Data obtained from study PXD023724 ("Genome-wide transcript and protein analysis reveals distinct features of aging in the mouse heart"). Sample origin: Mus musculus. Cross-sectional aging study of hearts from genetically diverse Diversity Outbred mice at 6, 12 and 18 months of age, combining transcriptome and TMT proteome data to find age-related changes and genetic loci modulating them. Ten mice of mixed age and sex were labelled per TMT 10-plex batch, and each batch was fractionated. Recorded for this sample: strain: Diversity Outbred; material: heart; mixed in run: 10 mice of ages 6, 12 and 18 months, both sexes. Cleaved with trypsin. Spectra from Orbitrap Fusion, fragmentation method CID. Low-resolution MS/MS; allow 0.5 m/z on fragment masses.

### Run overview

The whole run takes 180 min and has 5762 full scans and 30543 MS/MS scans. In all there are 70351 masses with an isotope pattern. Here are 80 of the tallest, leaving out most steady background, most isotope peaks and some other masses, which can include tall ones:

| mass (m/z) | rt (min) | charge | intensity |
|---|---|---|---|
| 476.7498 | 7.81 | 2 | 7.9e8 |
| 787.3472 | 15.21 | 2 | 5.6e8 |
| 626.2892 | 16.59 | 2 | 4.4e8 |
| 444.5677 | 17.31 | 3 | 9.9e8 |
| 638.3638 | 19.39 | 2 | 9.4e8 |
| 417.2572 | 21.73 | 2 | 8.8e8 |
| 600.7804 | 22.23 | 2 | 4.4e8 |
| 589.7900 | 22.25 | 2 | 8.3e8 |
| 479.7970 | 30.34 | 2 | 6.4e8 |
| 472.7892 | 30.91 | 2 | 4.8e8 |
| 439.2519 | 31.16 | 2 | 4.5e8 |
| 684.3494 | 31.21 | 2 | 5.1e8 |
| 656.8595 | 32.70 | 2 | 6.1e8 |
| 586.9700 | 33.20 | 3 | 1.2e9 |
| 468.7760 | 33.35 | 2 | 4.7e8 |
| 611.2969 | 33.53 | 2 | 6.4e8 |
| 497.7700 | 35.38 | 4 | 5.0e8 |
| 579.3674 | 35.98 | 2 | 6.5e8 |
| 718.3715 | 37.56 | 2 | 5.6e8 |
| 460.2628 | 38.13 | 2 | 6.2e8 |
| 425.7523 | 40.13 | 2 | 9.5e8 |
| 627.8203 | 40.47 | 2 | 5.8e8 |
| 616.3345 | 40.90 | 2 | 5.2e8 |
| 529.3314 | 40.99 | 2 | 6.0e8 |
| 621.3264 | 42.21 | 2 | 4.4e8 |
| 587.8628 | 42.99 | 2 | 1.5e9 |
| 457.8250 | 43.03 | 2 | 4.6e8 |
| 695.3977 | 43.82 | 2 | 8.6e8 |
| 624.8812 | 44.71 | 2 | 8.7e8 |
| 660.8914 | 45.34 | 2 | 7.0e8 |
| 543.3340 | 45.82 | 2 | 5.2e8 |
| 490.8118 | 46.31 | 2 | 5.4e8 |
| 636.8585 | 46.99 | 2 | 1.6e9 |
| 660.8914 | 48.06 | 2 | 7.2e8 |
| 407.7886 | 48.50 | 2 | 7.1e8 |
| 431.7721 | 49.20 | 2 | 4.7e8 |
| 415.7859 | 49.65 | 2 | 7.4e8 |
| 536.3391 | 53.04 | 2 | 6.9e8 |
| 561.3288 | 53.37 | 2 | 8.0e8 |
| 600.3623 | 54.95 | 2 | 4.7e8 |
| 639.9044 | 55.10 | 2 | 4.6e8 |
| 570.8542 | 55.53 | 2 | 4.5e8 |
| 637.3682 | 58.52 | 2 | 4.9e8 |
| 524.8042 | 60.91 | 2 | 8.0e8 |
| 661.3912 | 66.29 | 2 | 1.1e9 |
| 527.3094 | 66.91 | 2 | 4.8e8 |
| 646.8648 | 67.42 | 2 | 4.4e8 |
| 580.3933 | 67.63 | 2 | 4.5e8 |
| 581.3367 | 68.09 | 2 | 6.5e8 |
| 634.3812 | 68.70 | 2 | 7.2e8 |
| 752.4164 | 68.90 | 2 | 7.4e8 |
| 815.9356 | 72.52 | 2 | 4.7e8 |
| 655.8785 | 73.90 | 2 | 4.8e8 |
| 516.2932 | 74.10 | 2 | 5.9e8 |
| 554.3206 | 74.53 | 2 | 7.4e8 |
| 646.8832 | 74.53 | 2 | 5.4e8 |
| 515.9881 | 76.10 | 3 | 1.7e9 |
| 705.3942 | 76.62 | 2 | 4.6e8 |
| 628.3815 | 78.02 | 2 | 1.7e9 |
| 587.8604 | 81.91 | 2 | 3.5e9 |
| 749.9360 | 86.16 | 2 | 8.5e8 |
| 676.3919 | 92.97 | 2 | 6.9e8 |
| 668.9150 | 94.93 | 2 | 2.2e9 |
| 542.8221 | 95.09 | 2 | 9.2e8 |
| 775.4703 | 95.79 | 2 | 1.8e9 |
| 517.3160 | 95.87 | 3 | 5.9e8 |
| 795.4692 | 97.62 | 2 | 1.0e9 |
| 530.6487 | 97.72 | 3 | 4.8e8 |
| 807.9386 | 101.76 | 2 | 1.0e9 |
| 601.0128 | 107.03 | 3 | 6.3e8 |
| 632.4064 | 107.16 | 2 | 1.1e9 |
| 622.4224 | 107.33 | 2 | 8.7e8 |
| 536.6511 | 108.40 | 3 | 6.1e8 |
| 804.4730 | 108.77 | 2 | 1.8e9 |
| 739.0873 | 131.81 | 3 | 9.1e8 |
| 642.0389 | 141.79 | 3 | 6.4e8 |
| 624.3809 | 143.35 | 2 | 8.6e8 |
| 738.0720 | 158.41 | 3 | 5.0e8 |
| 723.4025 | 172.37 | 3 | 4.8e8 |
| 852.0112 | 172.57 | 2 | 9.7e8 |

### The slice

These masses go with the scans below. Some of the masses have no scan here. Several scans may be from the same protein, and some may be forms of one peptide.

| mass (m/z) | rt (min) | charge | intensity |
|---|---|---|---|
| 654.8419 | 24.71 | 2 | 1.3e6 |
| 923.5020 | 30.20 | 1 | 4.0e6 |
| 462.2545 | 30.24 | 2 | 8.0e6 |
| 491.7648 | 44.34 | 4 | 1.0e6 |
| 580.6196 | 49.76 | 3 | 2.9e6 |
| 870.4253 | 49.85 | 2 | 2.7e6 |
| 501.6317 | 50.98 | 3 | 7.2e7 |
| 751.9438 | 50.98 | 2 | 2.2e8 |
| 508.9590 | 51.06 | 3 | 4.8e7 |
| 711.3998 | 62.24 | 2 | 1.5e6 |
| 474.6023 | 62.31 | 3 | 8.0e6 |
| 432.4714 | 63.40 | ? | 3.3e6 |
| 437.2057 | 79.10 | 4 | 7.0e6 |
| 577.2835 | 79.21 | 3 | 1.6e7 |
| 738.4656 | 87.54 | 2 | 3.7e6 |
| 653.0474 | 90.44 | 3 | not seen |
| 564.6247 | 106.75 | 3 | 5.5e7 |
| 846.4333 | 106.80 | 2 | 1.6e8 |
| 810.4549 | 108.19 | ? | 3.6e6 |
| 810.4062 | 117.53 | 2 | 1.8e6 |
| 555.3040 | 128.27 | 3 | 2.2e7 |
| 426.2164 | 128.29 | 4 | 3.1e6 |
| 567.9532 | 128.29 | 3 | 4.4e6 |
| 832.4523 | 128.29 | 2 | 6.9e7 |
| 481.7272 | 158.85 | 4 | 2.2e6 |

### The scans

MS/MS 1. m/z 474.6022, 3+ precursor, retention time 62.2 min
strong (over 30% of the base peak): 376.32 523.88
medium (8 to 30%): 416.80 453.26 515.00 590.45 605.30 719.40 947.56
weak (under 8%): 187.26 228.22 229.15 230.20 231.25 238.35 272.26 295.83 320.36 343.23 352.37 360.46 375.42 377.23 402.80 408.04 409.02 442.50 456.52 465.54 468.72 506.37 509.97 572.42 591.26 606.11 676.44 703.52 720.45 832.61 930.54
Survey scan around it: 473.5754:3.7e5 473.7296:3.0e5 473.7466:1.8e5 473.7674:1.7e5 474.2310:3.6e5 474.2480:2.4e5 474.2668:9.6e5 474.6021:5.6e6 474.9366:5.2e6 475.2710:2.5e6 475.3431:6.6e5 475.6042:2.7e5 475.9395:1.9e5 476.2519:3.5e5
Explained peaks:
376.32,y1 +K[TMT6plex]
590.45,y3 +DV
703.52,y4 +L
352.37,y4++
272.26,b2 +DR
506.37,b4 +FS
605.30,b5 +V
719.40,b6 +N
360.46,b6++
832.61,b7 +L
416.80,b7++
947.56,b8 +D
523.88,b9++ +V
572.42,y3-H2O
930.54,b8-NH3
515.00,b9-H2O++
377.23,y1 13C
591.26,y3 13C
606.11,b5 13C
720.45,b6 13C
Proposed peptide: DRFSVNLDVK[TMT6plex] - 0.99

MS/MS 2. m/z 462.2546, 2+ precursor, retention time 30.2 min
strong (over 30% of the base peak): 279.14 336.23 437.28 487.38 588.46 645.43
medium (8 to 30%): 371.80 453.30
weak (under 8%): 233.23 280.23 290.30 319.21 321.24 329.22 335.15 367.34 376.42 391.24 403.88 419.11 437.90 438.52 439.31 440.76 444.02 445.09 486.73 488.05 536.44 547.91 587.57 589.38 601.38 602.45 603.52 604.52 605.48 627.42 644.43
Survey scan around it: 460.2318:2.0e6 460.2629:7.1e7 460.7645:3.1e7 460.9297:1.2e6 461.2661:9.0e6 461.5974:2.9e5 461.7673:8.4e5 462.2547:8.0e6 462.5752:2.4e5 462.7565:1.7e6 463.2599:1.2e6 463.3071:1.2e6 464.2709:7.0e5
Explained peaks:
279.14,y2 +PY
336.23,y3 +G
437.28,y4 +T
487.38,b3 +[TMT6plex]-TGV
588.46,b4 +T
645.43,b5 +G
453.30,parent-H2O++
589.38,b4 13C
Proposed peptide: [TMT6plex]-TGVTGPY - 0.95

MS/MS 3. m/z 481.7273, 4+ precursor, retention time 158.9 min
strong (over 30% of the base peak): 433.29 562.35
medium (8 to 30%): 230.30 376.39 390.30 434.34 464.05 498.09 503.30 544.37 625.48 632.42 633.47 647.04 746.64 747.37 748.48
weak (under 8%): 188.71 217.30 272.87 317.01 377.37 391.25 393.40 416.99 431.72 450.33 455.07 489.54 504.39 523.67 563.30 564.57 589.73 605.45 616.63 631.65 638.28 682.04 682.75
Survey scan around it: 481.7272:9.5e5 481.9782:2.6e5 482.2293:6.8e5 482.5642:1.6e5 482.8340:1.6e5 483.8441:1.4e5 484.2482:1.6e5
Explained peaks:
376.39,y1 +K[TMT6plex]
188.71,y1++
433.29,y2 +G
217.30,y2++
562.35,y3 +E
450.33,y6++ +D[Cation:Ca]AL
647.04,y9++ +DMF
390.30,b1 +[TMT6plex]-C[Carbamidomethyl]
503.30,b2 +L
632.42,b3 +E
747.37,b4 +D
625.48,b8++
544.37,y3-H2O
746.64,y5 or b10++
377.37,y1 13C
391.25,b1 13C
434.34,y2 13C
563.30,y3 13C
633.47,b3 13C
Proposed peptide: [TMT6plex]-C[Carbamidomethyl]LEDMFDALEGK[TMT6plex] with a calcium ion in place of two protons (+37.947 Da); the site is not settled - 0.90

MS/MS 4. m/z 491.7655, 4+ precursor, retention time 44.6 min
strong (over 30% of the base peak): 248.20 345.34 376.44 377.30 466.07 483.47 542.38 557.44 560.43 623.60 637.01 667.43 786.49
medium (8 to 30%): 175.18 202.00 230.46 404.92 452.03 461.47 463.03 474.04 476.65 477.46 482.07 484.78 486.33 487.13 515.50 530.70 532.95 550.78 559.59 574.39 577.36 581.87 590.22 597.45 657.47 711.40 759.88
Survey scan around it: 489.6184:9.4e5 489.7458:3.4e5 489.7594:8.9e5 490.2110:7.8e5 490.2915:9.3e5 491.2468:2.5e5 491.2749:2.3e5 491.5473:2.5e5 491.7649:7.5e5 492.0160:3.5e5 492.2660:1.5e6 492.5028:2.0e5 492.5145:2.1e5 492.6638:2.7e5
Explained peaks: none
Proposed peptide: unassigned

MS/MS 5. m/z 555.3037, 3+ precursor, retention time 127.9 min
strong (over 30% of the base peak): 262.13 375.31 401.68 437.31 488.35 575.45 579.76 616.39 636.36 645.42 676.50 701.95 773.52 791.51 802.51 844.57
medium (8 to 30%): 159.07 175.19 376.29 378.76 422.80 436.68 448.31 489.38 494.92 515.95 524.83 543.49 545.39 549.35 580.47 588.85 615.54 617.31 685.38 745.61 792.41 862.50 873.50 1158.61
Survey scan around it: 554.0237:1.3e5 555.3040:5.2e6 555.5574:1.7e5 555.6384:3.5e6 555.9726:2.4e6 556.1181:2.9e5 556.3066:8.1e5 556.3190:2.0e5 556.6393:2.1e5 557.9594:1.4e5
Explained peaks:
175.19,y1 +R
262.13,y2 +S
375.31,y3 +L
488.35,y4 +I
575.45,y5 +S
676.50,y6 +T
791.51,y7 +D
862.50,y8 +A
524.83,y9++ +W
448.31,b2 +[TMT6plex]-AF
545.39,b3 +P
616.39,b4 +A
802.51,b5 +W
873.50,b6 +A
437.31,b6++
494.92,b7++ +D
588.85,b9++ +TS
645.42,b10++ +I
701.95,b11++ +L
745.61,b12++ +S
422.80,y8-H2O++
515.95,y9-H2O++
1158.61,b9-H2O
579.76,b9-H2O++
636.36,b10-H2O++
549.35,parent-H2O+++
159.07,imm W
376.29,y3 13C
489.38,y4 13C
617.31,b4 13C
792.41,y7 13C
Proposed peptide: [TMT6plex]-AFPAWADTSILSR - 0.99

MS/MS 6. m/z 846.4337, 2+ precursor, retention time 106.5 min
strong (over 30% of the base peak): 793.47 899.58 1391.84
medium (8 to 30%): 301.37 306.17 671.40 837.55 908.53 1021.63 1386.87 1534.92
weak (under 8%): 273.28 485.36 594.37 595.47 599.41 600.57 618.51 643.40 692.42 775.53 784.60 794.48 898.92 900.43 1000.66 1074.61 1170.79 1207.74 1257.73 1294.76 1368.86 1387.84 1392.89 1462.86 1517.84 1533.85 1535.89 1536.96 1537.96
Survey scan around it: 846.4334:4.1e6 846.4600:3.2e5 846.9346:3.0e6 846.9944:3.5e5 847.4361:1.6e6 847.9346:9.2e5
Explained peaks:
306.17,y2 +MR
692.42,y6
793.47,y7 +T
908.53,y8 +D
1021.63,y9 +I
1207.74,y10 +W
1294.76,y11 +S
1391.84,y12 +P
301.37,b1 +[TMT6plex]-A
485.36,b3 +PS
671.40,b4 +W
784.60,b5 +I
899.58,b6 +D
1000.66,b7 +T
1170.79,b9 +GL
1257.73,b10 +S
1386.87,b11 +E
1517.84,b12 +M
618.51,y5-NH3
775.53,y7-H2O
595.47,y10-H2O++
1368.86,b11-H2O
273.28,a1
643.40,a4
837.55,parent-H2O++
794.48,y7 13C
900.43,b6 13C
1387.84,b11 13C
1392.89,y12 13C
Proposed peptide: [TMT6plex]-APSWIDTGLSEMR - 0.99

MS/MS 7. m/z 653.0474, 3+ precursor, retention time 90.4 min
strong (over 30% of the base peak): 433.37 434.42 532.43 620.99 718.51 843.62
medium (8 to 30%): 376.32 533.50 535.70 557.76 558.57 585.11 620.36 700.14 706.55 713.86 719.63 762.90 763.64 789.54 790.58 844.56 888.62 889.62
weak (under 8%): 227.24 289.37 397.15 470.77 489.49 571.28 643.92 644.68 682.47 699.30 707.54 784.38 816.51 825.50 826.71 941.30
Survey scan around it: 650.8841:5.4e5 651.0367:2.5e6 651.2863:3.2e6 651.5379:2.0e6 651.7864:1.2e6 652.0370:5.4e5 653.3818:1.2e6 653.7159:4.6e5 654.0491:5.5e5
Explained peaks:
376.32,y1 +K[TMT6plex]
433.37,y2 +G
532.43,y3 +V
718.51,y4 +W
789.54,y5 +A
888.62,y6 +V
557.76,y8++ +PE
706.55,b4
843.62,b5 +H
470.77,b6++ +P
535.70,b7++ +E
585.11,b8++ +V
620.36,b9++ +A
713.86,b10++ +W
762.90,b11++ +V
825.50,b5-H2O
434.42,y2 13C
533.50,y3 13C
719.63,y4 13C
Proposed peptide: [TMT6plex]-VIYTHPEVAWVGK[TMT6plex] - 0.99

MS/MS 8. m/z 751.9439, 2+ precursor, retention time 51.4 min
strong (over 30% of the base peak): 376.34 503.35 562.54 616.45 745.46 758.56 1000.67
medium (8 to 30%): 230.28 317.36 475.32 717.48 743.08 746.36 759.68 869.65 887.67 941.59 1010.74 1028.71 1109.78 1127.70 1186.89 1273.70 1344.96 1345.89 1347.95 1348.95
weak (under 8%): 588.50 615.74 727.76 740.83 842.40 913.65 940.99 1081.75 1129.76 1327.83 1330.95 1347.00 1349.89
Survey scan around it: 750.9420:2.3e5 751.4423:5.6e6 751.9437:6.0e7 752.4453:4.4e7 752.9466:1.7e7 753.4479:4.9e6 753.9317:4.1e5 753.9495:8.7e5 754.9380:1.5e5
Explained peaks:
376.34,y1 +K[TMT6plex]
562.54,y3 +SV
758.56,y5 +PV
887.67,y6 +E
1000.67,y7 +I
1129.76,y8 +E
1186.89,y9 +G
317.36,b1 +[TMT6plex]-S
503.35,b3 +GE
616.45,b4 +I
745.46,b5 +E
842.40,b6 +P
941.59,b7 +V
1028.71,b8 +S
1127.70,b9 +V
869.65,y6-H2O
1010.74,b8-H2O
1109.78,b9-H2O
475.32,a3
588.50,a4
717.48,a5
913.65,a7
743.08,parent-H2O++
746.36,b5 13C
759.68,y5 13C
Proposed peptide: [TMT6plex]-SGEIEPVSVK[TMT6plex] - 0.99

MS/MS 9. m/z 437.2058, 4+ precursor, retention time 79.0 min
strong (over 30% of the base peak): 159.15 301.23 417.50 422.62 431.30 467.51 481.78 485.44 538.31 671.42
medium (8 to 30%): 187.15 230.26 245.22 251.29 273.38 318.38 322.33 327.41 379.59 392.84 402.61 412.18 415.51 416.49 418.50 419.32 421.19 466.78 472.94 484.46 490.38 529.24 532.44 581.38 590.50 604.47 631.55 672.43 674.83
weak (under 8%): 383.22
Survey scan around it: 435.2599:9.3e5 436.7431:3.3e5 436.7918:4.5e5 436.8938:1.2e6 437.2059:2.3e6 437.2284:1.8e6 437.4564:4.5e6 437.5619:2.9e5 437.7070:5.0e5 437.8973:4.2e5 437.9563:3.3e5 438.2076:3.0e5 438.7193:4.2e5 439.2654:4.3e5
Relative to scan 6, the neutral mass is about 53.94 Da heavier. Shared peaks include that scan's b1, b3 and b4.
Explained peaks:
322.33,y2 +M[Oxidation]R
245.22,y3++ +E[Cation:Ca]
481.78,y8++
538.31,y9++ +I
631.55,y10++ +W
674.83,y11++ +S
301.23,b1 +[TMT6plex]-A
485.44,b3 +PS
671.42,b4 +W
273.38,a1
159.15,imm W
672.43,b4 13C
Proposed peptide: [TMT6plex]-APSWIDTGLSEM[Oxidation]R plus a calcium ion in place of two protons (+37.947 Da), site not determined - 0.90

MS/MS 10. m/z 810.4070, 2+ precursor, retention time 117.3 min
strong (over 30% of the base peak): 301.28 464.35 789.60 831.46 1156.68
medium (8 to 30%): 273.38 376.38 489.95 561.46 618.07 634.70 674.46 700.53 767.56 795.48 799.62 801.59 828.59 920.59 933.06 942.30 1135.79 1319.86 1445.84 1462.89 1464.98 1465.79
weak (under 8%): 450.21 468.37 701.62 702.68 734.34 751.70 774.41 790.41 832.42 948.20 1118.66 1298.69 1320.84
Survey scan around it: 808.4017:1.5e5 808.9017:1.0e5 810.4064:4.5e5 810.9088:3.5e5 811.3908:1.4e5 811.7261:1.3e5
Explained peaks:
700.53,y5
831.46,y6 +M
1156.68,y9 +PLD
1319.86,y10 +Y
301.28,b1 +[TMT6plex]-A
464.35,b2 +Y
561.46,b3 +P
674.46,b4 +L
789.60,b5 +D
920.59,b6 +M
1135.79,b8 +SQ
1298.69,b9 +Y
1445.84,b10 +F
468.37,y3-NH3
1118.66,b8-NH3
273.38,a1
801.59,parent-H2O++
701.62,y5 13C
790.41,b5 13C
832.42,y6 13C
1320.84,y10 13C
Proposed peptide: [TMT6plex]-AYPLDMSQYFR - 0.99

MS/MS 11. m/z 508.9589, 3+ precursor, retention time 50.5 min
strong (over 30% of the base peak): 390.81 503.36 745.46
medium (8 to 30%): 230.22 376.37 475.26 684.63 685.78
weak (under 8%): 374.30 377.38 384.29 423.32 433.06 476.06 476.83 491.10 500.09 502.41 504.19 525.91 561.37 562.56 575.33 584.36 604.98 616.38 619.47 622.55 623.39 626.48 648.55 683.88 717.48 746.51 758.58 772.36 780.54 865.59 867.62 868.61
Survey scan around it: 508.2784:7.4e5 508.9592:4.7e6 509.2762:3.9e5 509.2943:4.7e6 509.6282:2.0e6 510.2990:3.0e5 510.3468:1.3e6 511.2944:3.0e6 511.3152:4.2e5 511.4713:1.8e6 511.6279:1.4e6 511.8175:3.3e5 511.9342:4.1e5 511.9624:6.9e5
Explained peaks: none
Proposed peptide: unassigned

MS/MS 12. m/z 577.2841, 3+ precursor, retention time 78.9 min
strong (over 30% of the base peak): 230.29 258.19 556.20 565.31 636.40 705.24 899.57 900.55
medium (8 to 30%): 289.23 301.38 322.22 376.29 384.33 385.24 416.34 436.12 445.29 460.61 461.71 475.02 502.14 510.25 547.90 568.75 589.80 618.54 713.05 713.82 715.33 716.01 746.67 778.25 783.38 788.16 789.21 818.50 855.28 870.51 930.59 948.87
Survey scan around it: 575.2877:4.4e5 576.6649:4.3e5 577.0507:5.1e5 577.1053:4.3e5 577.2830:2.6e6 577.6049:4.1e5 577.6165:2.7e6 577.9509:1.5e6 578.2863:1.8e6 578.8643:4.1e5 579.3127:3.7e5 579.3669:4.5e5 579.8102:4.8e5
Explained peaks: none
Proposed peptide: not identified

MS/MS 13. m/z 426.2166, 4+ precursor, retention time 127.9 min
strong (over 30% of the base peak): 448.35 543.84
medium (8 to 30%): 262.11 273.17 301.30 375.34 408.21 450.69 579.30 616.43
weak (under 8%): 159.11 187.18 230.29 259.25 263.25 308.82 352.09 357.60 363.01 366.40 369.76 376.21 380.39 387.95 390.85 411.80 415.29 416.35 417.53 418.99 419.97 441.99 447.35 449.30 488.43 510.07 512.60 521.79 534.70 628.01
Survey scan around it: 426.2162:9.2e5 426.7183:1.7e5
Against scan 5, the neutral mass is about 37.95 Da heavier. Recurring here: that scan's b2, b4, y2, y3 and y4. Moved by the same mass, divided by the ion's charge: scan 5's y9++ to 543.84.
Explained peaks:
262.11,y2 +SR
375.34,y3 +L
488.43,y4 +I
415.29,y7++ +D[Cation:Ca]TS
450.69,y8++ +A
543.84,y9++ +W
579.30,y10++ +A
628.01,y11++ +P
301.30,b1 +[TMT6plex]-A
448.35,b2 +F
616.43,b4 +PA
273.17,b3++ or a1
159.11,imm W
376.21,y3 13C
449.30,b2 13C
Proposed peptide: [TMT6plex]-AFPAWADTSILSR + a calcium ion in place of two protons (+37.947 Da) (site open) - 0.90

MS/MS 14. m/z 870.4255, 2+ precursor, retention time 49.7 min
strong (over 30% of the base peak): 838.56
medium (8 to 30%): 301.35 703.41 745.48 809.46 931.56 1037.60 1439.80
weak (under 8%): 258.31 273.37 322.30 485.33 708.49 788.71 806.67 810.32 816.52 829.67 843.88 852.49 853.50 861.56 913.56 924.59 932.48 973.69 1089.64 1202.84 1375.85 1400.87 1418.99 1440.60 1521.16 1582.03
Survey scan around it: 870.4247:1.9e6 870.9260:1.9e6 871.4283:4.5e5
Explained peaks:
322.30,y2 +M[Oxidation]R
809.46,y7
924.59,y8 +D
1037.60,y9 +I
1439.80,y12 +PSW[Dioxidation]
301.35,b1 +[TMT6plex]-A
703.41,b4 +PSW[Dioxidation]
816.52,b5 +I
931.56,b6 +D
1089.64,b8 +TG
1418.99,b11 +LSE
913.56,b6-H2O
273.37,a1
861.56,parent-H2O++
810.32,y7 13C
932.48,b6 13C
1440.60,y12 13C
Proposed peptide: [TMT6plex]-APSW[Dioxidation]IDTGLSEM[Oxidation]R - 0.90

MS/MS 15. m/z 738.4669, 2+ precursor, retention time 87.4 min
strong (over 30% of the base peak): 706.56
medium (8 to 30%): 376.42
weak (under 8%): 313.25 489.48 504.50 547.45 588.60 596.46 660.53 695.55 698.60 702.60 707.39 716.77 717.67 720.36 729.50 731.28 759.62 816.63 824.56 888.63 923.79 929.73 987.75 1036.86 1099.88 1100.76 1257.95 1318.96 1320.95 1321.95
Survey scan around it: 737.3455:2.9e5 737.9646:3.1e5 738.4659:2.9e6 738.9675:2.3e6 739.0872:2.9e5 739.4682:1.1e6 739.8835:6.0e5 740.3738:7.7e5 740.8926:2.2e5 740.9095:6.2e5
Explained peaks: none
Proposed peptide: unknown

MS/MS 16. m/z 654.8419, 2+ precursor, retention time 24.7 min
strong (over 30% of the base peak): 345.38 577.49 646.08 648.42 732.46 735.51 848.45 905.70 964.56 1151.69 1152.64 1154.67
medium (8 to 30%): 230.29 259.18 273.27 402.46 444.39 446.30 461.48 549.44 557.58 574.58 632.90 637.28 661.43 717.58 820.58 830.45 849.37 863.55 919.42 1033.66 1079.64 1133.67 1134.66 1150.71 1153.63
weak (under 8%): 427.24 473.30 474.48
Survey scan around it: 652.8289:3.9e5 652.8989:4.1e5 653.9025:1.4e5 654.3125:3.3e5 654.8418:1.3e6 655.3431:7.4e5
Explained peaks:
461.48,y4
574.58,y5 +I
661.43,y6 +S
732.46,y7 +A
863.55,y8 +M
964.56,y9 +T
345.38,b1 +[TMT6plex]-D
446.30,b2 +T
577.49,b3 +M
648.42,b4 +A
735.51,b5 +S
848.45,b6 +I
905.70,b7 +G
1033.66,b8 +Q
1134.66,b9 +T
259.18,y2-NH3
444.39,y4-NH3
717.58,b5-H2O
830.45,b6-H2O
549.44,a3
820.58,a6
646.08,parent-H2O++
849.37,b6 13C
Proposed peptide: [TMT6plex]-DTMASIGQTR - 0.99

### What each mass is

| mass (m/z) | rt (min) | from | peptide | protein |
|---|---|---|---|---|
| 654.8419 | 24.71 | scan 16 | [TMT6plex]-DTMASIGQTR | C4b (or a close relative) |
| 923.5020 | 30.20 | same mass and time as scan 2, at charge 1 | [TMT6plex]-TGVTGPY | Atp5pb |
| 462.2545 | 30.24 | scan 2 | [TMT6plex]-TGVTGPY | Atp5pb |
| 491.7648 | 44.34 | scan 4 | no label | - |
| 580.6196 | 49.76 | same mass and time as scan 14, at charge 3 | [TMT6plex]-APSW[Dioxidation]IDTGLSEM[Oxidation]R | Cryab |
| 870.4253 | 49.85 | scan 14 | [TMT6plex]-APSW[Dioxidation]IDTGLSEM[Oxidation]R | Cryab |
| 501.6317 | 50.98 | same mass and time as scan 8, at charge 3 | [TMT6plex]-SGEIEPVSVK[TMT6plex] | Hspe1 |
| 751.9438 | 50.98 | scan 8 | [TMT6plex]-SGEIEPVSVK[TMT6plex] | Hspe1 |
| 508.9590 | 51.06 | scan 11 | no label | - |
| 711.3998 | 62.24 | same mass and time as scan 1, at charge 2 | DRFSVNLDVK[TMT6plex] | Cryab |
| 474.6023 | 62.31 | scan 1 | DRFSVNLDVK[TMT6plex] | Cryab |
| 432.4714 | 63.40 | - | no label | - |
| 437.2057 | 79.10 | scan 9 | [TMT6plex]-APSWIDTGLSEM[Oxidation]R, carrying a calcium ion in place of two protons (+37.947 Da) at an undetermined site | Cryab |
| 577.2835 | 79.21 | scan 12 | no label | - |
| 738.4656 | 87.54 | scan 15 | no label | - |
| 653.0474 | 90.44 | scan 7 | [TMT6plex]-VIYTHPEVAWVGK[TMT6plex] | Dld |
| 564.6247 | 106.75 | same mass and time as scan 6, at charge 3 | [TMT6plex]-APSWIDTGLSEMR | Cryab |
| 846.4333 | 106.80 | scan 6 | [TMT6plex]-APSWIDTGLSEMR | Cryab |
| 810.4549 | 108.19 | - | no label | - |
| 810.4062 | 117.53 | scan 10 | [TMT6plex]-AYPLDMSQYFR | Cpt2 |
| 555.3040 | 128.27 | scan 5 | [TMT6plex]-AFPAWADTSILSR | Aldh6a1 |
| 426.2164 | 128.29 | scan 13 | [TMT6plex]-AFPAWADTSILSR, carrying a calcium ion in place of two protons (+37.947 Da) at an undetermined site | Aldh6a1 |
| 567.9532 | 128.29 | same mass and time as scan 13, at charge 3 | [TMT6plex]-AFPAWADTSILSR and a calcium ion in place of two protons (+37.947 Da), position not fixed by the fragments | Aldh6a1 |
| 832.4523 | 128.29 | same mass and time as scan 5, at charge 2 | [TMT6plex]-AFPAWADTSILSR | Aldh6a1 |
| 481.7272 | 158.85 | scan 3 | [TMT6plex]-C[Carbamidomethyl]LEDMFDALEGK[TMT6plex] plus a calcium ion in place of two protons (+37.947 Da), site not determined | Cpt2 |

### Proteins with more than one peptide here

- Scans 1, 6, 9 and 14: 2 peptides of Alpha-crystallin B chain (Cryab, P23927). These scans cover residues 57-69 and 73-82 of its 175 residues.
- Scans 3 and 10: 2 peptides of Carnitine O-palmitoyltransferase 2, mitochondrial (Cpt2, P52825). These scans cover residues 209-219 and 643-654 of its 658 residues.